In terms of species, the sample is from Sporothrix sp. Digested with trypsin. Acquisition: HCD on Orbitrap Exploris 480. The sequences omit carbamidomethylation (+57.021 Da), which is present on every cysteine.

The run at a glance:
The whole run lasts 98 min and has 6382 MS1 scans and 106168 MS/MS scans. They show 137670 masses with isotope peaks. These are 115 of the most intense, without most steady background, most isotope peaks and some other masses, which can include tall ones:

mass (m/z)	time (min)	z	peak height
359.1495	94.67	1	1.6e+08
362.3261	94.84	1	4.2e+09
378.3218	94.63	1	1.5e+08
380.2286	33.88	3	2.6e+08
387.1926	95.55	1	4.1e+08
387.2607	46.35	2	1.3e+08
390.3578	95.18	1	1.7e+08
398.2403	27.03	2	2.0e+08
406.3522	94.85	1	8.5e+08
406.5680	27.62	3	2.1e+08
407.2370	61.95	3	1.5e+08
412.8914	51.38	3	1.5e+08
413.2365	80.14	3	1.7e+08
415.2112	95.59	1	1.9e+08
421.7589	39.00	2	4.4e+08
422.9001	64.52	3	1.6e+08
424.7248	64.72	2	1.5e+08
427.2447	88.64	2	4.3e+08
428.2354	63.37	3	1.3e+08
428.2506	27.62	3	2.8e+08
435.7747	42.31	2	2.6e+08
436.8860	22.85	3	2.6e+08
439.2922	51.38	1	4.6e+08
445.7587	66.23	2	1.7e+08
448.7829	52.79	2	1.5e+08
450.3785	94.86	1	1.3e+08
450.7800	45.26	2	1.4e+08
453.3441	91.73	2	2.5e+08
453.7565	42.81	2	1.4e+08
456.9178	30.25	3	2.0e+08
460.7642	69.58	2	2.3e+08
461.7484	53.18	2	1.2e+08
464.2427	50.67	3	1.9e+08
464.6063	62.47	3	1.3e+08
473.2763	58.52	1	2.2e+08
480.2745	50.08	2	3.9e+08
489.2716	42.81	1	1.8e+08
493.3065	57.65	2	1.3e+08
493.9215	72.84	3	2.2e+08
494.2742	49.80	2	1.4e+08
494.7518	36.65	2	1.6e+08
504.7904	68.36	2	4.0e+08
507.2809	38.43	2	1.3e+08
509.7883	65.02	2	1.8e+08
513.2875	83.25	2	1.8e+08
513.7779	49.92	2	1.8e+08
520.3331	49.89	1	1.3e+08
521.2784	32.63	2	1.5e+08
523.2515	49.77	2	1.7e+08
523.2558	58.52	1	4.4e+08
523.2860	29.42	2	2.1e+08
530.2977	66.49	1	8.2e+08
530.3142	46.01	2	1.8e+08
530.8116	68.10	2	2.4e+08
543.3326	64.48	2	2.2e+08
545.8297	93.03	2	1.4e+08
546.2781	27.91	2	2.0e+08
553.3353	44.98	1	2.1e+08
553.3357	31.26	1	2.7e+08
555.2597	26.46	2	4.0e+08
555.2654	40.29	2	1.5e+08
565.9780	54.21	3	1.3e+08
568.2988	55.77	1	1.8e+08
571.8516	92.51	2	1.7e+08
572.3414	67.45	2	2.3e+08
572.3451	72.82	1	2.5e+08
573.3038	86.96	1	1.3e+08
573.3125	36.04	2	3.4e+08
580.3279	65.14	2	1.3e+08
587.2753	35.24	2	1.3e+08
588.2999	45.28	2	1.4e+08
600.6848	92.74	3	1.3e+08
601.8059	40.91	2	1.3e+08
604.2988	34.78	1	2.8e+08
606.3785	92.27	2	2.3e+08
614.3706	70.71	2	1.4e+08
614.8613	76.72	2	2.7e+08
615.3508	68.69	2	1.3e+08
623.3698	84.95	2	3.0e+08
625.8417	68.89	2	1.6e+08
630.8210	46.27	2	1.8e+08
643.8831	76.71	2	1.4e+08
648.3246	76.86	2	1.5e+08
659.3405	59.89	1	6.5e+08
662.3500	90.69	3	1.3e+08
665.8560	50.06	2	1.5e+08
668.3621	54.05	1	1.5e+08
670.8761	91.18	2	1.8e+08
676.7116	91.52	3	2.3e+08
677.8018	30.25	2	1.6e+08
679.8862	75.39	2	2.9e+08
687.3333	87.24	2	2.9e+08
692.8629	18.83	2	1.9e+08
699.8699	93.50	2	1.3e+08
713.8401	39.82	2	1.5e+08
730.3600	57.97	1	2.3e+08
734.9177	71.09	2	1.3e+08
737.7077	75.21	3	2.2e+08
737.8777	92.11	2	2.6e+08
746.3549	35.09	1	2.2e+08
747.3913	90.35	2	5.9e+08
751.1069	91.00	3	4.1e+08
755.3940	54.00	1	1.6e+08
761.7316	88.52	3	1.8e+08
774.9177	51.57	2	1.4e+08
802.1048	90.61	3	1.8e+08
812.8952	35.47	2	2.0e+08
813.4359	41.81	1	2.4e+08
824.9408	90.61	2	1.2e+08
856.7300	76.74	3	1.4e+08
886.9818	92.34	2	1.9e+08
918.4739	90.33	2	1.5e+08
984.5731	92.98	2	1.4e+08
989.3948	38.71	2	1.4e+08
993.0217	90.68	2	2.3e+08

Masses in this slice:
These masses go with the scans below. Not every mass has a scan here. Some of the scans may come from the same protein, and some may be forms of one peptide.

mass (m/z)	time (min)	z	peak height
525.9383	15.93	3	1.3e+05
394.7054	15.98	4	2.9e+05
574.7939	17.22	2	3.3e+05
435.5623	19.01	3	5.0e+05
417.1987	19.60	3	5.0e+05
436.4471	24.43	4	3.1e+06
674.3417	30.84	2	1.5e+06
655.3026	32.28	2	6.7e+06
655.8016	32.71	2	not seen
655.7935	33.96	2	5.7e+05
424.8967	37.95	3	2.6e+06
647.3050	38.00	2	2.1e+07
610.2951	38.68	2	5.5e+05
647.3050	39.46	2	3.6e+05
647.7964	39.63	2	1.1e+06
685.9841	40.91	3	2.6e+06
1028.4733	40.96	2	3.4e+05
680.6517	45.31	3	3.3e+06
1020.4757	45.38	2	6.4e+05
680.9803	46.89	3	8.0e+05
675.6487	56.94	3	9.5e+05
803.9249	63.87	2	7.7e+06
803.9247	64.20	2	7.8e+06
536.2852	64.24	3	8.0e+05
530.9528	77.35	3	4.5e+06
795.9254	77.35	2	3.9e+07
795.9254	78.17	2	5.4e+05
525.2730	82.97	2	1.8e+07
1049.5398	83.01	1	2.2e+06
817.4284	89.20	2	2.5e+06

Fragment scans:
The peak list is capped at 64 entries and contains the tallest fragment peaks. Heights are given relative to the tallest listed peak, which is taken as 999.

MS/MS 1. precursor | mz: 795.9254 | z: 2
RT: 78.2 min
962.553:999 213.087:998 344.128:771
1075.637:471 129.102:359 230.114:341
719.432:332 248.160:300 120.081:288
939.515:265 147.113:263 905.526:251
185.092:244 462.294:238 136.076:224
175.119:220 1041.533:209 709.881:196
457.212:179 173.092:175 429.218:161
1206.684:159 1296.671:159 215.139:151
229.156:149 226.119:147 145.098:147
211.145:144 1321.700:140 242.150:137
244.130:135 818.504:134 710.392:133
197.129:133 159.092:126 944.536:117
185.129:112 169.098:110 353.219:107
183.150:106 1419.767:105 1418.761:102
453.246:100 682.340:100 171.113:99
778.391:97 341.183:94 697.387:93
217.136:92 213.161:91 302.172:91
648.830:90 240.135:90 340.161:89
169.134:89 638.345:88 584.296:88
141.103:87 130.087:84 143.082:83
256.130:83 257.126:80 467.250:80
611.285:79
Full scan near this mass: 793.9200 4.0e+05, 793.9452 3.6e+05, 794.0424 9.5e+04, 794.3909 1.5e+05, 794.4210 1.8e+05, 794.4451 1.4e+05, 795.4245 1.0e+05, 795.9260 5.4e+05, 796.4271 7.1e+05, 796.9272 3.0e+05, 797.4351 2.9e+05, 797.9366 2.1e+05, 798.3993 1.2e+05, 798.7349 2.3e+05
Matches:
* ATPDMLGSVGSITITK: near certain, 99%
Peak identities: 147.113 -> y1 +K, 248.160 -> y2 +T, 462.294 -> y4 +TI, 719.432 -> y7 +GSI, 818.504 -> y8 +V, 905.526 -> y9 +S, 962.553 -> y10 +G, 1075.637 -> y11 +L, 1206.684 -> y12 +M, 1321.700 -> y13 +D, 1418.761 -> y14 +P, 709.881 -> y14++, 173.092 -> b2 +AT, 129.102 -> y1-H2O, 130.087 -> y1-NH3, 944.536 -> y10-H2O, 611.285 -> b6-H2O, 145.098 -> a2, 242.150 -> a3, 226.119 -> int GSV-H2O, 244.130 -> int GSV, 302.172 -> int SIT, 344.128 -> int PDM, 457.212 -> int PDML, 1419.767 -> y14 M+1

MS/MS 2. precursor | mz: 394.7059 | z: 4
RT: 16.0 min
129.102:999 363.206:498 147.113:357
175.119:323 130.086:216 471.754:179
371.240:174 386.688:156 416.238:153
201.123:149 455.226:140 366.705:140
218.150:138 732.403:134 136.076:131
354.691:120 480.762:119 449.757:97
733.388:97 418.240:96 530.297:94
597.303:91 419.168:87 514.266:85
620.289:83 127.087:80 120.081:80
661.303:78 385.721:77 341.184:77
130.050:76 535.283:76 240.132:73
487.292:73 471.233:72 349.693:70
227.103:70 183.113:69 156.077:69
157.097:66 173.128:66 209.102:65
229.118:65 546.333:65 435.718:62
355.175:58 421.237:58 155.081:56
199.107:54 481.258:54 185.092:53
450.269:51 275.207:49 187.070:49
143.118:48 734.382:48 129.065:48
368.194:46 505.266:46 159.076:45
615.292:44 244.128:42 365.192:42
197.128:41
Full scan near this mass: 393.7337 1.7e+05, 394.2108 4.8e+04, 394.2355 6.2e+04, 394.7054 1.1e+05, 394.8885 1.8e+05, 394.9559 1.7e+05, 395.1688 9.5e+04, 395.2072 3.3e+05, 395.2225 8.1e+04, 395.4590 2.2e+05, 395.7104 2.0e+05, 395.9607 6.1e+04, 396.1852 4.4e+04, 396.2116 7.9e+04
Matches:
* VGGSSEVEVGEKKDR: near certain, 99%
Peak identities: 175.119 -> y1 +R, 418.240 -> y3 +KD, 546.333 -> y4 +K, 732.403 -> y6 +GE, 366.705 -> y6++, 416.238 -> y7++ +V, 480.762 -> y8++ +E, 530.297 -> y9++ +V, 157.097 -> b2 +VG, 471.754 -> y8-H2O++, 129.102 -> a2

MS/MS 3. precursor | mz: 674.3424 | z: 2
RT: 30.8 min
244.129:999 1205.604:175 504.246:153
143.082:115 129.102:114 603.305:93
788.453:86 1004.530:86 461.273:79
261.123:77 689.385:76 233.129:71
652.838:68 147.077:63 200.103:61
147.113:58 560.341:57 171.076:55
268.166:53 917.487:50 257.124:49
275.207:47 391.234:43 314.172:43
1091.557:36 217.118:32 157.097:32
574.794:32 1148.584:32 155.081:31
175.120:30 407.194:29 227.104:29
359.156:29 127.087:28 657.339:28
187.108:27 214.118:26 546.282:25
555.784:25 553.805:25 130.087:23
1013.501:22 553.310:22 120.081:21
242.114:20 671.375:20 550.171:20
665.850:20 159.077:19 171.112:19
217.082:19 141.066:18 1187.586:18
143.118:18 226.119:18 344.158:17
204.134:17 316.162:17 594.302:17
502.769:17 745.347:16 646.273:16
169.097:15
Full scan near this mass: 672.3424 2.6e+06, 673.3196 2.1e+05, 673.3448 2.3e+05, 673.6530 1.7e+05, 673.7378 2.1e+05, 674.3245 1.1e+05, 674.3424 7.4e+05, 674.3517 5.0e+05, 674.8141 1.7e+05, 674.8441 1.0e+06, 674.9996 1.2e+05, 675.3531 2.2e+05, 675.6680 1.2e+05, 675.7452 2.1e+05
Matches:
* (carb)-VGGSSEVEVGEKK: likely, 80%
Peak identities: 147.113 -> y1 +K, 275.207 -> y2 +K, 461.273 -> y4 +GE, 560.341 -> y5 +V, 689.385 -> y6 +E, 788.453 -> y7 +V, 917.487 -> y8 +E, 1004.530 -> y9 +S, 502.769 -> y9++, 1091.557 -> y10 +S, 546.282 -> y10++, 1148.584 -> y11 +G, 574.794 -> y11++, 1205.604 -> y12 +G, 603.305 -> y12++, 143.082 -> b1 +(carb)-V, 200.103 -> b2 +G, 257.124 -> b3 +G, 344.158 -> b4 +S, 129.102 -> y1-H2O, 130.087 -> y1-NH3, 671.375 -> y6-H2O, 1187.586 -> y12-H2O, 594.302 -> y12-H2O++, 316.162 -> a4

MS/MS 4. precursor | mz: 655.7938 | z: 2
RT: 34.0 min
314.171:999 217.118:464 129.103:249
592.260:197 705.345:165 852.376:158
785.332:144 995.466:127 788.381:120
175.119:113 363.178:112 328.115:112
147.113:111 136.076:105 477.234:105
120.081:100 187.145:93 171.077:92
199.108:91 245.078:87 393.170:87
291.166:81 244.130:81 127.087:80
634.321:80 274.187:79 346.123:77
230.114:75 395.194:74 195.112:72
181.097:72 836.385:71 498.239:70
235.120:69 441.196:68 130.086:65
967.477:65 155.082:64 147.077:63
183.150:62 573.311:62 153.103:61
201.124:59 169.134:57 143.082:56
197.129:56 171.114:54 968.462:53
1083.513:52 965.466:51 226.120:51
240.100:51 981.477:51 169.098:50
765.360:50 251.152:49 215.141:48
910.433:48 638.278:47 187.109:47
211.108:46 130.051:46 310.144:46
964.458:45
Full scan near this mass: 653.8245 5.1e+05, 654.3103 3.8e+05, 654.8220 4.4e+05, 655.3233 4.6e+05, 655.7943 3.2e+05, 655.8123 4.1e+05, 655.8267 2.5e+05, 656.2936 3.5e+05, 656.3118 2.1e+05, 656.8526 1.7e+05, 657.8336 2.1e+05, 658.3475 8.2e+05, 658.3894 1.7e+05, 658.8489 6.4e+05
Matches:
* EDTIM(ox)LN(deam)GEGSK: near certain, 99%
Peak identities: 147.113 -> y1 +K, 291.166 -> y3 +GS, 477.234 -> y5 +GE, 592.260 -> y6 +N(deam), 705.345 -> y7 +L, 852.376 -> y8 +M(ox), 965.466 -> y9 +I, 245.078 -> b2 +ED, 346.123 -> b3 +T, 129.103 -> y1-H2O, 130.086 -> y1-NH3, 217.118 -> y2-NH3, 788.381 -> y8-CH4SO, 328.115 -> b3-H2O, 441.196 -> b4-H2O

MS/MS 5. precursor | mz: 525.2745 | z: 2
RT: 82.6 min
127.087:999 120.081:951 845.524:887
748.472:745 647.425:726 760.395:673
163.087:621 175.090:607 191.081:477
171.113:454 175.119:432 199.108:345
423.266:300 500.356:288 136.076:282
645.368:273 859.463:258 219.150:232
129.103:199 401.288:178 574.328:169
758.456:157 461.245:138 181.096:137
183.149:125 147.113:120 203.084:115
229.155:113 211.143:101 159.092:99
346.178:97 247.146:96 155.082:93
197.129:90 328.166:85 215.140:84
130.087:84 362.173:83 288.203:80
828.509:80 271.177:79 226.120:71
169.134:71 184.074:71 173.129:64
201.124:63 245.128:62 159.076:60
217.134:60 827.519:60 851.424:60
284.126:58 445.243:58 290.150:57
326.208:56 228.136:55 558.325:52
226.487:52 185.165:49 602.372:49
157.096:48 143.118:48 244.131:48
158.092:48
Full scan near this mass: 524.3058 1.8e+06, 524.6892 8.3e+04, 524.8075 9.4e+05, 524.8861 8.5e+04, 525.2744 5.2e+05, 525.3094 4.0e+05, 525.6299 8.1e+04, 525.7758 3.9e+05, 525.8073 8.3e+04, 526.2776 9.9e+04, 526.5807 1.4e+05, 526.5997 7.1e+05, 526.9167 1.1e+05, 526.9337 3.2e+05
Matches:
* (carb)-FVDALNATR: very likely, 85%
Peak identities: 175.119 -> y1 +R, 461.245 -> y4 +NAT, 574.328 -> y5 +L, 645.368 -> y6 +A, 760.395 -> y7 +D, 859.463 -> y8 +V, 191.081 -> b1 +(carb)-F, 290.150 -> b2 +V, 158.092 -> y1-NH3, 163.087 -> a1, 120.081 -> F immonium

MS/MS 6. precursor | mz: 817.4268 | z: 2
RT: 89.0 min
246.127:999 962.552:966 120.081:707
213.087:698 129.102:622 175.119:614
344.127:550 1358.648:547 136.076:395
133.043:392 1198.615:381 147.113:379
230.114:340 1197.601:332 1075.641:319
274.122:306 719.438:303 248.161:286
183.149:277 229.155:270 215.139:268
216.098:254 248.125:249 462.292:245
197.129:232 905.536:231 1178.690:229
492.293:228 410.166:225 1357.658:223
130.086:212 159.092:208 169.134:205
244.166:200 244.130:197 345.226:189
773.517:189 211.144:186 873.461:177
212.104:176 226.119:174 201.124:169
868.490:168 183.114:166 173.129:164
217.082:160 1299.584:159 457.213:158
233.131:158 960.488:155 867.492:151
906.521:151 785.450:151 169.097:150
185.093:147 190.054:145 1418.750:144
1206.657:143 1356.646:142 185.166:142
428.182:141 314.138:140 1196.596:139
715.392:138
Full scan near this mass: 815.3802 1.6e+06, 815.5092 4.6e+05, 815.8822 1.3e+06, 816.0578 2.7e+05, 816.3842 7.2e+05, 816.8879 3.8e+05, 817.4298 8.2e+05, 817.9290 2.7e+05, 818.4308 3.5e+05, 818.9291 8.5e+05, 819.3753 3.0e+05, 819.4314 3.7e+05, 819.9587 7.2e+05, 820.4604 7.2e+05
Compared with scan 1, this peptide measures about 43.00 Da heavier. The peaks in common include that scan's y1, y2, y4, y7, y9, y10, y11 and y14. Moved by the same mass: scan 1's b2 to 216.098.
Matches:
* (carb)-ATPDMLGSVGSITITK: likely, 80%
Peak identities: 147.113 -> y1 +K, 248.161 -> y2 +T, 462.292 -> y4 +TI, 719.438 -> y7 +GSI, 905.536 -> y9 +SV, 962.552 -> y10 +G, 1075.641 -> y11 +L, 1206.657 -> y12 +M, 1418.750 -> y14 +PD, 216.098 -> b2 +(carb)-AT, 428.182 -> b4 +PD, 129.102 -> y1-H2O, 130.086 -> y1-NH3, 410.166 -> b4-H2O, 226.119 -> int GSV-H2O, 244.130 -> int GSV, 344.127 -> int PDM, 457.213 -> int PDML

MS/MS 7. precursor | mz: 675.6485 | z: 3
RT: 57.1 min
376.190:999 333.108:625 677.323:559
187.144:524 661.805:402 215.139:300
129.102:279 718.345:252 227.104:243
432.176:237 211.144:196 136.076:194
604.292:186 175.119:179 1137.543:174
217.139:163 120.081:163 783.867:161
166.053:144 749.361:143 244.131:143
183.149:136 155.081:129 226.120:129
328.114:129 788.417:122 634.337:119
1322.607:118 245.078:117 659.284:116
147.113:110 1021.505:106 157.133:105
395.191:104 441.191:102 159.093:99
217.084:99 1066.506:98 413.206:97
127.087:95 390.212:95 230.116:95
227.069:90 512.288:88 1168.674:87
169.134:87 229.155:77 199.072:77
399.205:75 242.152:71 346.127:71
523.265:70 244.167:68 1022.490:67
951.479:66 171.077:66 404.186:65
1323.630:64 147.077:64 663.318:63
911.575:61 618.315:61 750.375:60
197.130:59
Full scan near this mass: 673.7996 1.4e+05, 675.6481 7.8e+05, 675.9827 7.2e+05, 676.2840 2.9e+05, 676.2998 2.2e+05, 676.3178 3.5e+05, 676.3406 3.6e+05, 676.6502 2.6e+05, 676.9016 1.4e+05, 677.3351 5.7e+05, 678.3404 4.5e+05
Matches:
* EDTIMLN(deam)GEGSKDMISQR: near certain, 99%
Peak identities: 175.119 -> y1 +R, 390.212 -> y3 +SQ, 634.337 -> y5 +MI, 749.361 -> y6 +D, 1021.505 -> y9 +GSK, 604.292 -> y11++ +GE, 1322.607 -> y12 +N(deam), 661.805 -> y12++, 718.345 -> y13++ +L, 783.867 -> y14++ +M, 245.078 -> b2 +ED, 346.127 -> b3 +T, 227.069 -> b2-H2O, 328.114 -> b3-H2O, 441.191 -> b4-H2O, 217.084 -> a2

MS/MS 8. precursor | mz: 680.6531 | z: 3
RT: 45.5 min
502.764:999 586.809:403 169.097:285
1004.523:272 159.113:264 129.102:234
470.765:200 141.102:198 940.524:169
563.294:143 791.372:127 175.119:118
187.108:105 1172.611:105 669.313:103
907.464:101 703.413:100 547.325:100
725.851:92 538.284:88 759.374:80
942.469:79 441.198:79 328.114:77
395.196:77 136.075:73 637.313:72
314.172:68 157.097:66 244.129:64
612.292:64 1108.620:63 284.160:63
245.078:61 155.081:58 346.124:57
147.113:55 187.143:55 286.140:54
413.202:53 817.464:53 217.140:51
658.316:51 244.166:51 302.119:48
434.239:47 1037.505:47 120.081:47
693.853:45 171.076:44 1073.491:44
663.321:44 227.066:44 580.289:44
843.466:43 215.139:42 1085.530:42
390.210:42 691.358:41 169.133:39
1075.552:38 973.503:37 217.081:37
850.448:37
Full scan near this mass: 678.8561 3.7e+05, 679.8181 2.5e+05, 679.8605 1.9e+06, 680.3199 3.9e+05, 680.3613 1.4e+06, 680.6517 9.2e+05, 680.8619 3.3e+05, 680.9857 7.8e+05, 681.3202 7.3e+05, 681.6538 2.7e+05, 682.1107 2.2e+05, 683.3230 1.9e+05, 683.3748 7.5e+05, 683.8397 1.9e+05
Relative to scan 7, the neutral mass is about 15.01 Da heavier. Shared peaks include scan 7's b2, b3, y1 and y3. Shifted by that mass, divided by the ion's charge: that scan's y12++ to 669.313, y13++ to 725.851, y14++ to 791.372.
Matches:
* EDTIMLNGEGSKDM(ox)ISQR: very likely, 90%
Peak identities: 175.119 -> y1 +R, 390.210 -> y3 +SQ, 1037.505 -> y9, 612.292 -> y11++ +GE, 669.313 -> y12++ +N, 725.851 -> y13++ +L, 791.372 -> y14++ +M, 245.078 -> b2 +ED, 346.124 -> b3 +T, 973.503 -> y9-CH4SO, 580.289 -> y11-CH4SO++, 637.313 -> y12-CH4SO++, 693.853 -> y13-CH4SO++, 759.374 -> y14-CH4SO++, 227.066 -> b2-H2O, 328.114 -> b3-H2O, 441.198 -> b4-H2O, 217.081 -> a2

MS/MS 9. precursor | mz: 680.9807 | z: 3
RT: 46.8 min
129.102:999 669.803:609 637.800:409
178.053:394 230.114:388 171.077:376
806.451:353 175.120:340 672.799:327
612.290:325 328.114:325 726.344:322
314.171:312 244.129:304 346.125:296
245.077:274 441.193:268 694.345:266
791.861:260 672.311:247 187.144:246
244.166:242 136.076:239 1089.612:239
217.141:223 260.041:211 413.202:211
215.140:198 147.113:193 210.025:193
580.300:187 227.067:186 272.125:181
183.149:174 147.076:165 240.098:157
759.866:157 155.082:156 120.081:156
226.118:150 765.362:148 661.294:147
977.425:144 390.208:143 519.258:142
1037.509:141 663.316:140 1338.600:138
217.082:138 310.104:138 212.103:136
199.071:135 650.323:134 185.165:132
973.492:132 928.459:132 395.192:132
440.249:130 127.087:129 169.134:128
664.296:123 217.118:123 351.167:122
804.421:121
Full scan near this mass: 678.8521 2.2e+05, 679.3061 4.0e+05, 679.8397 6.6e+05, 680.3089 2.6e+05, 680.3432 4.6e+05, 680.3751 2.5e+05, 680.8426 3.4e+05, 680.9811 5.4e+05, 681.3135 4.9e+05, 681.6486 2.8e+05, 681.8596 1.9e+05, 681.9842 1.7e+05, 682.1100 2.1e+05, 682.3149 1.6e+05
Compared with scan 8, the neutral mass is about 0.98 Da heavier. The peaks in common include that scan's b2, b3, y1, y3, y9 and y11++. Moved by the same mass, divided by the ion's charge: scan 8's y12++ to 669.803, y13++ to 726.344, y14++ to 791.861.
Matches:
* EDTIMLN(deam)GEGSKDM(ox)ISQR: near certain, 99%
Peak identities: 175.120 -> y1 +R, 390.208 -> y3 +SQ, 650.323 -> y5 +M(ox)I, 765.362 -> y6 +D, 1037.509 -> y9 +GSK, 519.258 -> y9++, 612.290 -> y11++ +GE, 1338.600 -> y12 +N(deam), 669.803 -> y12++, 726.344 -> y13++ +L, 791.861 -> y14++ +M, 245.077 -> b2 +ED, 346.125 -> b3 +T, 637.800 -> y12-CH4SO++, 661.294 -> y12-NH3++, 694.345 -> y13-CH4SO++, 759.866 -> y14-CH4SO++, 227.067 -> b2-H2O, 328.114 -> b3-H2O, 441.193 -> b4-H2O, 217.082 -> a2

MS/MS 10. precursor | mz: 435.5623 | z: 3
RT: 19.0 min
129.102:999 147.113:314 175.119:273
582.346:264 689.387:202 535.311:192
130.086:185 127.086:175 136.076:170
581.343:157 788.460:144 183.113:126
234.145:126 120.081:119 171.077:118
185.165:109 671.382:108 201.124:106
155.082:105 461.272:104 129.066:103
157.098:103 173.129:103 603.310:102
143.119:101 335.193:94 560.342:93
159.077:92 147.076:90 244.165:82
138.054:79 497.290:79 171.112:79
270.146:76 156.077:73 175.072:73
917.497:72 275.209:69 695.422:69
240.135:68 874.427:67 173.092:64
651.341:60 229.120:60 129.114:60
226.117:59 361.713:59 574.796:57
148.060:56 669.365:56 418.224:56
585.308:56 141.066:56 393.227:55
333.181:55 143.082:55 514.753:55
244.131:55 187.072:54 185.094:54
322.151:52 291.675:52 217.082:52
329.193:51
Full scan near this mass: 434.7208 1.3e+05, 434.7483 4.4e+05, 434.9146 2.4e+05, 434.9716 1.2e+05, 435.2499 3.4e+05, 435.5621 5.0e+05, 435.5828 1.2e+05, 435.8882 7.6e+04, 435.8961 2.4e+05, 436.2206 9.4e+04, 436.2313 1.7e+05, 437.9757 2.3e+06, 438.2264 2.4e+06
Relative to scan 2, this peptide measures about 271.13 Da lighter. Recurring here: that scan's b2. Moved by the same mass: that scan's y3 to 147.113 (y1 here), y4 to 275.209 (y2 here), y6 to 461.272 (y4 here).
Matches:
* VGGSSEVEVGEKK: near certain, 99%
Peak identities: 147.113 -> y1 +K, 275.209 -> y2 +K, 461.272 -> y4 +GE, 560.342 -> y5 +V, 689.387 -> y6 +E, 788.460 -> y7 +V, 917.497 -> y8 +E, 574.796 -> y11++ +GSS, 603.310 -> y12++ +G, 157.098 -> b2 +VG, 130.086 -> y1-NH3, 671.382 -> y6-H2O, 129.102 -> a2

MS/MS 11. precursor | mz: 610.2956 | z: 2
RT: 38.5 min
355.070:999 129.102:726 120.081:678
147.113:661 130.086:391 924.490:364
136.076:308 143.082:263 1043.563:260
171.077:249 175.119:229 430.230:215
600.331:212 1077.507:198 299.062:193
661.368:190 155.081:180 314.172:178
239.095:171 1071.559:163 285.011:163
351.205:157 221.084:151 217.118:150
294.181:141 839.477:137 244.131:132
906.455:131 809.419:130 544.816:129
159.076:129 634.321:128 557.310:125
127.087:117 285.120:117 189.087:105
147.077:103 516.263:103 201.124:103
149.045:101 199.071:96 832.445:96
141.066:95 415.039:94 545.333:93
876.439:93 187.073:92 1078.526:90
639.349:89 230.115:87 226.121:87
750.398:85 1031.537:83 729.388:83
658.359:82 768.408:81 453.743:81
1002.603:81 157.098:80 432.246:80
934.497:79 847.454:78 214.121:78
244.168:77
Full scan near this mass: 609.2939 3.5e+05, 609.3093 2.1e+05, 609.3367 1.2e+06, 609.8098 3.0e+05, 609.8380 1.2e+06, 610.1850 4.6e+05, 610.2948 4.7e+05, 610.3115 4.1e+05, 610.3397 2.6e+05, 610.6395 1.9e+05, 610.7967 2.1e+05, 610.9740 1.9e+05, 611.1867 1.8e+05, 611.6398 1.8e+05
Matches:
* (carb)-VGGSSEVEVGEK: toss-up, 40%
Peak identities: 147.113 -> y1 +K, 432.246 -> y4 +VGE, 876.439 -> y8, 1077.507 -> y11 +GGS, 143.082 -> b1 +(carb)-V, 129.102 -> y1-H2O, 130.086 -> y1-NH3

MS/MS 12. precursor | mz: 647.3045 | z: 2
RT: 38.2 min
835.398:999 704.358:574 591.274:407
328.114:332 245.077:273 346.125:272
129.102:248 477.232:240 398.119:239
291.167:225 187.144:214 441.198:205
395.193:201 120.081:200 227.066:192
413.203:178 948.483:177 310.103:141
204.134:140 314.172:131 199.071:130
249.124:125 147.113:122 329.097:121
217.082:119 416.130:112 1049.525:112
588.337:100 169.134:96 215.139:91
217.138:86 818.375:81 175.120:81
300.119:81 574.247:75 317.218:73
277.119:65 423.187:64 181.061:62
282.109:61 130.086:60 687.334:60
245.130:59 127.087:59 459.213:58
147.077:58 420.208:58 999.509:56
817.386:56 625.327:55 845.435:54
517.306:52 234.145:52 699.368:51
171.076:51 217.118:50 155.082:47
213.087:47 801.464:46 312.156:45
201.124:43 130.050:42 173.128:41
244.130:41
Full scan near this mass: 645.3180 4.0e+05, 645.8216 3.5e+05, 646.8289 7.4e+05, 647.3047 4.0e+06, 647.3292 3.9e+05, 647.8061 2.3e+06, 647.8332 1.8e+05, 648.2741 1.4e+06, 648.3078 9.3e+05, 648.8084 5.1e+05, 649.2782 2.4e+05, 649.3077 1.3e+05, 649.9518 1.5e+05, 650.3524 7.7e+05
Relative to scan 4, this peptide measures about 16.98 Da lighter. The peaks in common include scan 4's b2, b3, y1, y3 and y5. Shifted by that mass: that scan's y8 to 835.398, y9 to 948.483.
Matches:
* EDTIMLNGEGSK: near certain, 99%
Peak identities: 147.113 -> y1 +K, 234.145 -> y2 +S, 291.167 -> y3 +G, 420.208 -> y4 +E, 477.232 -> y5 +G, 591.274 -> y6 +N, 704.358 -> y7 +L, 835.398 -> y8 +M, 948.483 -> y9 +I, 1049.525 -> y10 +T, 245.077 -> b2 +ED, 346.125 -> b3 +T, 459.213 -> b4 +I, 129.102 -> y1-H2O, 130.086 -> y1-NH3, 217.118 -> y2-NH3, 574.247 -> y6-NH3, 687.334 -> y7-NH3, 818.375 -> y8-NH3, 227.066 -> b2-H2O, 328.114 -> b3-H2O, 441.198 -> b4-H2O, 217.082 -> a2, 187.144 -> int TI-CO, 215.139 -> int TI, 217.138 -> int IM-CO, 245.130 -> int IM

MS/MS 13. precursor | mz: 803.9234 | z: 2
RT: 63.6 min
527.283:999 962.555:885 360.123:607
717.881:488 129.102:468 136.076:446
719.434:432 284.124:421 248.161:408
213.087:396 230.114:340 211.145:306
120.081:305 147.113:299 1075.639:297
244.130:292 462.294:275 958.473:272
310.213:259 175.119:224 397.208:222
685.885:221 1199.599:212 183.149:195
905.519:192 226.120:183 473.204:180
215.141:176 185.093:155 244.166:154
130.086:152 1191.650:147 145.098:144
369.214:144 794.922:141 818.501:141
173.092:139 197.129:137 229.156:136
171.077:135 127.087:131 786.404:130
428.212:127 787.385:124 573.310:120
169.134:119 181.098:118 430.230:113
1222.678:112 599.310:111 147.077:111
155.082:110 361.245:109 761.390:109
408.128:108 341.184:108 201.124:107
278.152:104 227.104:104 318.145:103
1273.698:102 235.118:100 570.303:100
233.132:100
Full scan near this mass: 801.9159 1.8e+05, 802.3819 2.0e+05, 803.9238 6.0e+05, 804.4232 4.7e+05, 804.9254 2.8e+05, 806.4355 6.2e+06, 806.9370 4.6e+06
Against scan 1, this peptide measures about 16.00 Da heavier. The peaks in common include scan 1's b2, y1, y2, y4, y7, y8, y10 and y11. Shifted by that mass, divided by the ion's charge: scan 1's y12 to 1222.678, y14++ to 717.881.
Matches:
* ATPDM(ox)LGSVGSITITK: near certain, 99%
Peak identities: 147.113 -> y1 +K, 248.161 -> y2 +T, 361.245 -> y3 +I, 462.294 -> y4 +T, 719.434 -> y7 +GSI, 818.501 -> y8 +V, 962.555 -> y10 +GS, 1075.639 -> y11 +L, 1222.678 -> y12 +M(ox), 717.881 -> y14++ +PD, 173.092 -> b2 +AT, 129.102 -> y1-H2O, 130.086 -> y1-NH3, 1273.698 -> y13-CH4SO, 685.885 -> y14-CH4SO++, 155.082 -> b2-H2O, 145.098 -> a2, 794.922 -> prec-H2O++, 226.120 -> int GSV-H2O, 244.130 -> int GSV, 360.123 -> int PDM(ox)

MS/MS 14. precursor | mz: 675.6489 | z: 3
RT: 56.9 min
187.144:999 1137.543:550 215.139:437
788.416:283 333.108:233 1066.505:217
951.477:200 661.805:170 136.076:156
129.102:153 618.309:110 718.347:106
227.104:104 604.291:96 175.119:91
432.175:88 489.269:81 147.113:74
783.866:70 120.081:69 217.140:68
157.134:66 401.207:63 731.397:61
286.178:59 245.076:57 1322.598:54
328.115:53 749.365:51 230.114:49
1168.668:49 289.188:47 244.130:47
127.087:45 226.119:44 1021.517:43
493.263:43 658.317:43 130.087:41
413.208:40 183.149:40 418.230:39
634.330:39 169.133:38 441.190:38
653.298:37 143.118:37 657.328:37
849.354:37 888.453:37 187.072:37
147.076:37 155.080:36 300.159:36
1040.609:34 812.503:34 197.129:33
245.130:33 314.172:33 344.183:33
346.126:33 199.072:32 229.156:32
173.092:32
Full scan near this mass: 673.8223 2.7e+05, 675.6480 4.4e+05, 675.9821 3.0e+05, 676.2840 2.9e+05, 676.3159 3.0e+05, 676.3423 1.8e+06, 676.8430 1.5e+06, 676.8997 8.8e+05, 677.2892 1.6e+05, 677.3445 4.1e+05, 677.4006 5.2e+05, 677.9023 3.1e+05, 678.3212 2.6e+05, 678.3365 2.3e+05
Same precursor as scan 7 and at about the same time. Recurring here: scan 7's y5, y6, y9, y11++, y12, y12++, y13++ and y14++.
Matches:
* EDTIMLN(deam)GEGSKDMISQR: near certain, 99%
Peak identities: 175.119 -> y1 +R, 634.330 -> y5, 749.365 -> y6 +D, 1021.517 -> y9 +GSK, 604.291 -> y11++ +GE, 1322.598 -> y12 +N(deam), 661.805 -> y12++, 718.347 -> y13++ +L, 783.866 -> y14++ +M, 245.076 -> b2 +ED, 346.126 -> b3 +T, 653.298 -> y12-NH3++, 328.115 -> b3-H2O

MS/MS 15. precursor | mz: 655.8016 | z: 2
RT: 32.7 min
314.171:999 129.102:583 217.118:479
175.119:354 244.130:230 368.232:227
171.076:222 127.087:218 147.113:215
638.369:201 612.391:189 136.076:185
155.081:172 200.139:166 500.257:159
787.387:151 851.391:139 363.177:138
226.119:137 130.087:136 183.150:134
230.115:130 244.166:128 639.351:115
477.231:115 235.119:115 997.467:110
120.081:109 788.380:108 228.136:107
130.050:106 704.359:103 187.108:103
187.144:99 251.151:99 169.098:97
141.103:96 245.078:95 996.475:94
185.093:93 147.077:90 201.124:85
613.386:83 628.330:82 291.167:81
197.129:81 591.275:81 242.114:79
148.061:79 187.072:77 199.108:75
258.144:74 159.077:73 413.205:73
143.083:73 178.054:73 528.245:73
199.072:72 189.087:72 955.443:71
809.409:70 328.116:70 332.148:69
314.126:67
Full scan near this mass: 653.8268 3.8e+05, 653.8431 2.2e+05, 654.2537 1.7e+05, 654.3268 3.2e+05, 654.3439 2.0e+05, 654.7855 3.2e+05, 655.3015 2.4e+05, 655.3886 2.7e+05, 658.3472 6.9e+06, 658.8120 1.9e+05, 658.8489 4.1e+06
Matches:
* EDTIM(ox)LNGEGSK at M+1: near certain, 99%
Peak identities: 147.113 -> y1 +K, 291.167 -> y3 +GS, 477.231 -> y5 +GE, 591.275 -> y6 +N, 704.359 -> y7 +L, 851.391 -> y8 +M(ox), 245.078 -> b2 +ED, 129.102 -> y1-H2O, 130.087 -> y1-NH3, 217.118 -> y2-NH3, 328.116 -> b3-H2O, 955.443 -> b9-CH4SO

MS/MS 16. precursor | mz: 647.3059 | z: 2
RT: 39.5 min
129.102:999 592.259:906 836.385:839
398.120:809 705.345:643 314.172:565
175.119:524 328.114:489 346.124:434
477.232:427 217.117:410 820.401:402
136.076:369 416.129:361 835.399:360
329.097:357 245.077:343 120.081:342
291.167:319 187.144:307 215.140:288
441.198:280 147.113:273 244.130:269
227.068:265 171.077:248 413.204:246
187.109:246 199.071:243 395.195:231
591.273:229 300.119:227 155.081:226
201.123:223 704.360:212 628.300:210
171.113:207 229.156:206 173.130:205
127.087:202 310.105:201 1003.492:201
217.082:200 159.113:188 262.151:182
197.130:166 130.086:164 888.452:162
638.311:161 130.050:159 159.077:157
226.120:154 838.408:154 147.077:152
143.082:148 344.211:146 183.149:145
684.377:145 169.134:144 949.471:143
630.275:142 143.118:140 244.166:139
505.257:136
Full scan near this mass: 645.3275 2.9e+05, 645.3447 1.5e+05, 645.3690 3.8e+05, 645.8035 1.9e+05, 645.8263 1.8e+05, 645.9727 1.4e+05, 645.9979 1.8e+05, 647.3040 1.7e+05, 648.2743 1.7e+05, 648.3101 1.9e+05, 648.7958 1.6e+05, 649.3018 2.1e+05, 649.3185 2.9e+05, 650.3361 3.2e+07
Same precursor as scan 12. Shared peaks include scan 12's b2, b3, y1, y3, y5, y6, y7 and y8.
Matches:
* EDTIMLNGEGSK: near certain, 99%
Peak identities: 147.113 -> y1 +K, 291.167 -> y3 +GS, 477.232 -> y5 +GE, 591.273 -> y6 +N, 704.360 -> y7 +L, 835.399 -> y8 +M, 245.077 -> b2 +ED, 346.124 -> b3 +T, 129.102 -> y1-H2O, 130.086 -> y1-NH3, 217.117 -> y2-NH3, 227.068 -> b2-H2O, 328.114 -> b3-H2O, 441.198 -> b4-H2O, 217.082 -> a2

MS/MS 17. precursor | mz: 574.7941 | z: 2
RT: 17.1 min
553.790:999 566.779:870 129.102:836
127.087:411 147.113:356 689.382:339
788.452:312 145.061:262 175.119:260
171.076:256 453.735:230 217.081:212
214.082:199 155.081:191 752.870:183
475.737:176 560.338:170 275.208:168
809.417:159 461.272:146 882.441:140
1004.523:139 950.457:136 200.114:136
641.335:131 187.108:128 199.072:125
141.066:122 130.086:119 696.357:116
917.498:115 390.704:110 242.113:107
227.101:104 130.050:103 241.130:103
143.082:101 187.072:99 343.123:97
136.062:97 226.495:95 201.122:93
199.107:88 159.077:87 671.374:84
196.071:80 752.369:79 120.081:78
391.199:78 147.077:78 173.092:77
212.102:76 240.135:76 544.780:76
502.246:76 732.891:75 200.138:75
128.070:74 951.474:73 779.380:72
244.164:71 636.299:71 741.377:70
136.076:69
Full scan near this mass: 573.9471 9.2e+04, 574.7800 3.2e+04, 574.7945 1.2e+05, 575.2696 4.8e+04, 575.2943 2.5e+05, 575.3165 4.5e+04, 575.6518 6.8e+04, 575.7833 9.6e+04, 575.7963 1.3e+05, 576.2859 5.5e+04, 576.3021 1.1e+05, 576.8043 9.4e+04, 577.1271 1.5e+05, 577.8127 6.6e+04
Compared with scan 10, this peptide measures about 156.09 Da lighter. The peaks in common include scan 10's y1, y2, y4, y5, y6, y7 and y8.
Matches:
* GSSEVEVGEKK: near certain, 99%
Peak identities: 147.113 -> y1 +K, 275.208 -> y2 +K, 461.272 -> y4 +GE, 560.338 -> y5 +V, 689.382 -> y6 +E, 788.452 -> y7 +V, 917.498 -> y8 +E, 1004.523 -> y9 +S, 145.061 -> b2 +GS, 129.102 -> y1-H2O, 130.086 -> y1-NH3, 671.374 -> y6-H2O, 214.082 -> b3-H2O, 343.123 -> b4-H2O

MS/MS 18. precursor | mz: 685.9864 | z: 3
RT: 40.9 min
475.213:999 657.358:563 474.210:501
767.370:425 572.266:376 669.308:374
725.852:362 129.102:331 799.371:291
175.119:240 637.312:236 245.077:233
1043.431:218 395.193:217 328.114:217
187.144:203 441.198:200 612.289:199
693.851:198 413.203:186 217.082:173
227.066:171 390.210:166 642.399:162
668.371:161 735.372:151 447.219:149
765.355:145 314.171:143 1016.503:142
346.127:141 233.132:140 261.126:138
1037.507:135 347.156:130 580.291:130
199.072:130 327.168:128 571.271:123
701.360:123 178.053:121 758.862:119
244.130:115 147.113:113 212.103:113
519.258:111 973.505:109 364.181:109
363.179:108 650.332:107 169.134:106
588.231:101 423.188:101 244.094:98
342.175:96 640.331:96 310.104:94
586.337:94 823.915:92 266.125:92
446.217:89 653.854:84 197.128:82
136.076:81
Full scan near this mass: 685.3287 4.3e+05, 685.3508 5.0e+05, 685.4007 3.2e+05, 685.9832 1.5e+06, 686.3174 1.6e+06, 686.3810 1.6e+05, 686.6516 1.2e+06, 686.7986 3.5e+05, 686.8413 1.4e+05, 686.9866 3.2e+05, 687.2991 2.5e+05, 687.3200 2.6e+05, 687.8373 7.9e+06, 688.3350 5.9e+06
Compared with scan 8, this peptide measures about 16.00 Da heavier. Shared peaks include that scan's b2, b3, y1, y3, y9, y11++, y12++ and y13++. Moved by the same mass, divided by the ion's charge: scan 8's y14++ to 799.371.
Matches:
* EDTIM(ox)LNGEGSKDM(ox)ISQR: near certain, 99%
Peak identities: 175.119 -> y1 +R, 390.210 -> y3 +SQ, 650.332 -> y5 +M(ox)I, 765.355 -> y6 +D, 1037.507 -> y9 +GSK, 519.258 -> y9++, 612.289 -> y11++ +GE, 669.308 -> y12++ +N, 725.852 -> y13++ +L, 799.371 -> y14++ +M(ox), 245.077 -> b2 +ED, 346.127 -> b3 +T, 701.360 -> y6-CH4SO, 973.505 -> y9-CH4SO, 580.291 -> y11-CH4SO++, 637.312 -> y12-CH4SO++, 693.851 -> y13-CH4SO++, 767.370 -> y14-CH4SO++, 227.066 -> b2-H2O, 328.114 -> b3-H2O, 441.198 -> b4-H2O, 588.231 -> b5-H2O, 217.082 -> a2, 244.094 -> int GEG

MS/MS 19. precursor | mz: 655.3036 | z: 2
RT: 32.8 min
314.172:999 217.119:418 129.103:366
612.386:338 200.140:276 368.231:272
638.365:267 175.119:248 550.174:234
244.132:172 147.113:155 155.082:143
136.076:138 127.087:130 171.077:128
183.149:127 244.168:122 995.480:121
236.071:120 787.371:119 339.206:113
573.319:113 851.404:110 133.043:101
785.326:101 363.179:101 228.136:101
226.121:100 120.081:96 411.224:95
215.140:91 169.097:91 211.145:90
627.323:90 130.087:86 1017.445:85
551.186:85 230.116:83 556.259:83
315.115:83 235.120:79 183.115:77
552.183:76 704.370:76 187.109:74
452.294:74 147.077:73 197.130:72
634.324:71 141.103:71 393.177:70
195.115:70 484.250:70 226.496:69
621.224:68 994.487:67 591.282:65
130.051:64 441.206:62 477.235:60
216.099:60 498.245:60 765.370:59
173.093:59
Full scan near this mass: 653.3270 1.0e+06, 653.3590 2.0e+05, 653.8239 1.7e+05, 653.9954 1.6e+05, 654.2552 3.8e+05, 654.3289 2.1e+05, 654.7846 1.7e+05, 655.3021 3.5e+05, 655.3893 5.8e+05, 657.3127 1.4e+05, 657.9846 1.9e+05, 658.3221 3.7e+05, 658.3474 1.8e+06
Compared with scan 4, the neutral mass is about 0.98 Da lighter. The peaks in common include scan 4's y1 and y5. Moved by the same mass: that scan's y6 to 591.282, y7 to 704.370, y8 to 851.404.
Matches:
* EDTIM(ox)LNGEGSK: very likely, 90%
Peak identities: 147.113 -> y1 +K, 477.235 -> y5, 591.282 -> y6 +N, 704.370 -> y7 +L, 851.404 -> y8 +M(ox), 129.103 -> y1-H2O, 130.087 -> y1-NH3, 217.119 -> y2-NH3, 441.206 -> b4-H2O

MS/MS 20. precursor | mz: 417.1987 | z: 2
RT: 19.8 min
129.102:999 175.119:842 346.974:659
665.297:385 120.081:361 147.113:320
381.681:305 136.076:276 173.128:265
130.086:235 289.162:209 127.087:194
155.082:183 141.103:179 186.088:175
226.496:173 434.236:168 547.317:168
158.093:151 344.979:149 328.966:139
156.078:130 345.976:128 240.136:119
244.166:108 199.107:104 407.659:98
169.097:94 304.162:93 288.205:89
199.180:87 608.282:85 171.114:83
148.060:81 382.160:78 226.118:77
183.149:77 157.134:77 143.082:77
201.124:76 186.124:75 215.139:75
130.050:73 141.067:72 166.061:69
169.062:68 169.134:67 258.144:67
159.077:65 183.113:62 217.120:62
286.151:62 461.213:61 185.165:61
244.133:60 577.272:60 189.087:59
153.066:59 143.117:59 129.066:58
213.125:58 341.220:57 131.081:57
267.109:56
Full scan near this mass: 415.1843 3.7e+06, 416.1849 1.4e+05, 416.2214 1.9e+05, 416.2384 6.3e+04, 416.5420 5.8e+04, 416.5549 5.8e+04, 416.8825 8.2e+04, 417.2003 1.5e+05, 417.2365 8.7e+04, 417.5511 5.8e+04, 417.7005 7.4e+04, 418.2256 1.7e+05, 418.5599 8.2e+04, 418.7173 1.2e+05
Matches:
* APGFGDNR: very likely, 85%
Peak identities: 175.119 -> y1 +R, 289.162 -> y2 +N, 461.213 -> y4 +GD, 608.282 -> y5 +F, 665.297 -> y6 +G, 381.681 -> y7++ +P, 169.097 -> b2 +AP, 226.118 -> b3 +G, 158.093 -> y1-NH3, 141.103 -> a2, 120.081 -> F immonium

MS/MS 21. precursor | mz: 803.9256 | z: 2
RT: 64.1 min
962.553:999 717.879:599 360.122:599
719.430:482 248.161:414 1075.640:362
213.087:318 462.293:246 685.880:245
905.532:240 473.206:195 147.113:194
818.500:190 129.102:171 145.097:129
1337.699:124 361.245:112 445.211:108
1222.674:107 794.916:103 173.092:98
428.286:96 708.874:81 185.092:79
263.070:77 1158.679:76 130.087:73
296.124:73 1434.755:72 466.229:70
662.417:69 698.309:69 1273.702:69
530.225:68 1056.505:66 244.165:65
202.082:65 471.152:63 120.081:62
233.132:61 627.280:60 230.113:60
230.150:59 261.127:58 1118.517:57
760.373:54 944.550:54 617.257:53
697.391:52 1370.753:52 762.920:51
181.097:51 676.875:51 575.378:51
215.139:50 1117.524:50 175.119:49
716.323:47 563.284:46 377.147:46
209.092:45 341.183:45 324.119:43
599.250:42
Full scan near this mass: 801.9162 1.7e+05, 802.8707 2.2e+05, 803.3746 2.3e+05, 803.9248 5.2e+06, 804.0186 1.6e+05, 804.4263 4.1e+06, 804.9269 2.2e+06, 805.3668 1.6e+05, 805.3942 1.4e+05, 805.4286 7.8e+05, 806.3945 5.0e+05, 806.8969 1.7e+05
The same precursor as scan 13. The peaks in common include scan 13's y3, y4, y7, y8, y10, y11, y12 and y14++.
Matches:
* ATPDM(ox)LGSVGSITITK: near certain, 99%
Peak identities: 147.113 -> y1 +K, 248.161 -> y2 +T, 361.245 -> y3 +I, 462.293 -> y4 +T, 575.378 -> y5 +I, 719.430 -> y7 +GS, 818.500 -> y8 +V, 905.532 -> y9 +S, 962.553 -> y10 +G, 1075.640 -> y11 +L, 1222.674 -> y12 +M(ox), 1337.699 -> y13 +D, 1434.755 -> y14 +P, 717.879 -> y14++, 173.092 -> b2 +AT, 129.102 -> y1-H2O, 130.087 -> y1-NH3, 230.150 -> y2-H2O, 944.550 -> y10-H2O, 1158.679 -> y12-CH4SO, 1273.702 -> y13-CH4SO, 1370.753 -> y14-CH4SO, 685.880 -> y14-CH4SO++, 708.874 -> y14-H2O++, 627.280 -> b6-H2O, 145.097 -> a2, 794.916 -> prec-H2O++, 185.092 -> int PD-CO, 213.087 -> int PD, 215.139 -> int IT, 233.132 -> int M(ox)L-CO, 261.127 -> int M(ox)L, 263.070 -> int DM(ox), 360.122 -> int PDM(ox), 473.206 -> int PDM(ox)L, 530.225 -> int PDM(ox)LG, 617.257 -> int PDM(ox)LGS

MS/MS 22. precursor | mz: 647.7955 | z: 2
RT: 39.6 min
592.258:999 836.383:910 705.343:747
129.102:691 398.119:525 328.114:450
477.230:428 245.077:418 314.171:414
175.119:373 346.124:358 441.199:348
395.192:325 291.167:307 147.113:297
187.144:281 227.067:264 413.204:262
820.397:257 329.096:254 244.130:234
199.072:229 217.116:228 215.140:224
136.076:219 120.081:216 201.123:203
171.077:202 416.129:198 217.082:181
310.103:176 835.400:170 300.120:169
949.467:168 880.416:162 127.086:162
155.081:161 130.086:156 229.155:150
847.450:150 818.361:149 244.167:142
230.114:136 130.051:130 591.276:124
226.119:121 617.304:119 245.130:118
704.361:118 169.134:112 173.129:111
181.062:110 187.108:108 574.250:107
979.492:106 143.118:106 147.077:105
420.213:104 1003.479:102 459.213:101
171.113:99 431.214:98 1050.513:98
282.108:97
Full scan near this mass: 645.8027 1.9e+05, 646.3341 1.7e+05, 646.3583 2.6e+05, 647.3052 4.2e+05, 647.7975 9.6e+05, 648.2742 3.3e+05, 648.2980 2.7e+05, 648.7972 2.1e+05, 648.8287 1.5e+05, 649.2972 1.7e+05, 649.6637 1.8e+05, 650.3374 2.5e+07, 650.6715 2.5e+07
Compared with scan 16, this peptide measures about 0.98 Da heavier. Shared peaks include that scan's b2, b3, y1, y3 and y5. Moved by the same mass: scan 16's y6 to 592.258, y7 to 705.343, y8 to 836.383.
Matches:
* EDTIMLN(deam)GEGSK: near certain, 98%
Peak identities: 147.113 -> y1 +K, 291.167 -> y3 +GS, 420.213 -> y4 +E, 477.230 -> y5 +G, 592.258 -> y6 +N(deam), 705.343 -> y7 +L, 836.383 -> y8 +M, 949.467 -> y9 +I, 1050.513 -> y10 +T, 245.077 -> b2 +ED, 346.124 -> b3 +T, 459.213 -> b4 +I, 818.361 -> b7 +MLN(deam), 129.102 -> y1-H2O, 130.086 -> y1-NH3, 217.116 -> y2-NH3, 574.250 -> y6-H2O, 227.067 -> b2-H2O, 328.114 -> b3-H2O, 441.199 -> b4-H2O, 217.082 -> a2, 431.214 -> a4, 187.144 -> int TI-CO, 215.140 -> int TI, 245.130 -> int IM

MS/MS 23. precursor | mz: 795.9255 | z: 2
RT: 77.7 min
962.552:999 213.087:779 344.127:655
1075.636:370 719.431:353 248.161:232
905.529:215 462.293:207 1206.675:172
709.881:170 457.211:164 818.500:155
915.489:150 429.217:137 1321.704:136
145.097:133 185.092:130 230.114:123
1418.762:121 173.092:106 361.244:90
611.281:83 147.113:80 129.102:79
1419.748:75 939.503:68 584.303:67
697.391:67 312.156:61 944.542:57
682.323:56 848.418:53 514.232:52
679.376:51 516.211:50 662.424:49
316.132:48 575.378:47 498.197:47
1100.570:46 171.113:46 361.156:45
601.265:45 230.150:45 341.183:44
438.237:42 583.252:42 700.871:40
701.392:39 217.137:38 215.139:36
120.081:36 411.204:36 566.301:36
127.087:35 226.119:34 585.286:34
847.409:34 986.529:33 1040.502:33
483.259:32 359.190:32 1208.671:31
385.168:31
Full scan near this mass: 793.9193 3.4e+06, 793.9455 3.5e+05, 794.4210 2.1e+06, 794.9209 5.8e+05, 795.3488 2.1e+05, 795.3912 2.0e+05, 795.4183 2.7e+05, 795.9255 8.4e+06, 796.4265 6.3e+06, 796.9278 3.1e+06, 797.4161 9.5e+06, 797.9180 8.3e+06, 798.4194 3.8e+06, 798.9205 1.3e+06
Same precursor as scan 1. Recurring here: scan 1's y8, y9, y10, y11, y12, y13, y14 and y14++.
Matches:
* ATPDMLGSVGSITITK: near certain, 99%
Peak identities: 147.113 -> y1 +K, 248.161 -> y2 +T, 361.244 -> y3 +I, 462.293 -> y4 +T, 575.378 -> y5 +I, 719.431 -> y7 +GS, 818.500 -> y8 +V, 905.529 -> y9 +S, 962.552 -> y10 +G, 1075.636 -> y11 +L, 1206.675 -> y12 +M, 1321.704 -> y13 +D, 1418.762 -> y14 +P, 709.881 -> y14++, 173.092 -> b2 +AT, 385.168 -> b4 +PD, 516.211 -> b5 +M, 129.102 -> y1-H2O, 230.150 -> y2-H2O, 944.542 -> y10-H2O, 700.871 -> y14-H2O++, 498.197 -> b5-H2O, 611.281 -> b6-H2O, 145.097 -> a2, 171.113 -> int LG, 185.092 -> int PD-CO, 213.087 -> int PD, 215.139 -> int IT, 344.127 -> int PDM, 359.190 -> int GSIT, 457.211 -> int PDML, 514.232 -> int PDMLG, 601.265 -> int PDMLGS

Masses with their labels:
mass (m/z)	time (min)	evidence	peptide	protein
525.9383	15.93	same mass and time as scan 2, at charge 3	VGGSSEVEVGEKKDR	HSP60
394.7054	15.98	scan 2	VGGSSEVEVGEKKDR	HSP60
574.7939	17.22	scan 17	GSSEVEVGEKK	HSP60
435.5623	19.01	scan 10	VGGSSEVEVGEKK	HSP60
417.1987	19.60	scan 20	APGFGDNR	HSP60
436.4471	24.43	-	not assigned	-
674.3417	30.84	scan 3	(carb)-VGGSSEVEVGEKK (uncertain)	HSP60, if the peptide is right
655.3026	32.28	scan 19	EDTIM(ox)LNGEGSK	HSP60
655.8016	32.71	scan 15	EDTIM(ox)LNGEGSK at M+1	HSP60
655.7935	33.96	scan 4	EDTIM(ox)LN(deam)GEGSK	HSP60
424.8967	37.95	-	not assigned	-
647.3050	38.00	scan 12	EDTIMLNGEGSK	HSP60
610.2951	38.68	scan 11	(carb)-VGGSSEVEVGEK (only a guess)	HSP60, if the peptide is right
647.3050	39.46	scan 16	EDTIMLNGEGSK	HSP60
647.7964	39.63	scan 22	EDTIMLN(deam)GEGSK	HSP60
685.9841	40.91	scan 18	EDTIM(ox)LNGEGSKDM(ox)ISQR	HSP60
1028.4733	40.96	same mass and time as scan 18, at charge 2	EDTIM(ox)LNGEGSKDM(ox)ISQR	HSP60
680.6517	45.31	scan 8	EDTIMLNGEGSKDM(ox)ISQR	HSP60
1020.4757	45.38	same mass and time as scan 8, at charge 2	EDTIMLNGEGSKDM(ox)ISQR	HSP60
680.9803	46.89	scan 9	EDTIMLN(deam)GEGSKDM(ox)ISQR	HSP60
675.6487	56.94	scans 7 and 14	EDTIMLN(deam)GEGSKDMISQR	HSP60
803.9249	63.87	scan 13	ATPDM(ox)LGSVGSITITK	HSP60
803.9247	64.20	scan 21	ATPDM(ox)LGSVGSITITK	HSP60
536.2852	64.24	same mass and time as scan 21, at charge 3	ATPDM(ox)LGSVGSITITK	HSP60
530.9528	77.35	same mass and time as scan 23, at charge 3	ATPDMLGSVGSITITK	HSP60
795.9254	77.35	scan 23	ATPDMLGSVGSITITK	HSP60
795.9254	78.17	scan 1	ATPDMLGSVGSITITK	HSP60
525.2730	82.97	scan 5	(carb)-FVDALNATR	HSP60
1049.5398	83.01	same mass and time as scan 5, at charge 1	(carb)-FVDALNATR	HSP60
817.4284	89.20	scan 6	(carb)-ATPDMLGSVGSITITK (uncertain)	HSP60, if the peptide is right

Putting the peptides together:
- Scans 1, 2, 4, 5, 7, 8, 9, 10, 12, 13, 14, 15, 16, 17, 18, 19, 20, 21, 22 and 23: 8 peptides of Chaperonin (HSP60, A0ABP0BD99, Sporothrix eucalyptigena). These scans cover residues 311-318, 345-378 and 415-438 of its 591 residues. Scans 3, 6 and 11 may belong here too.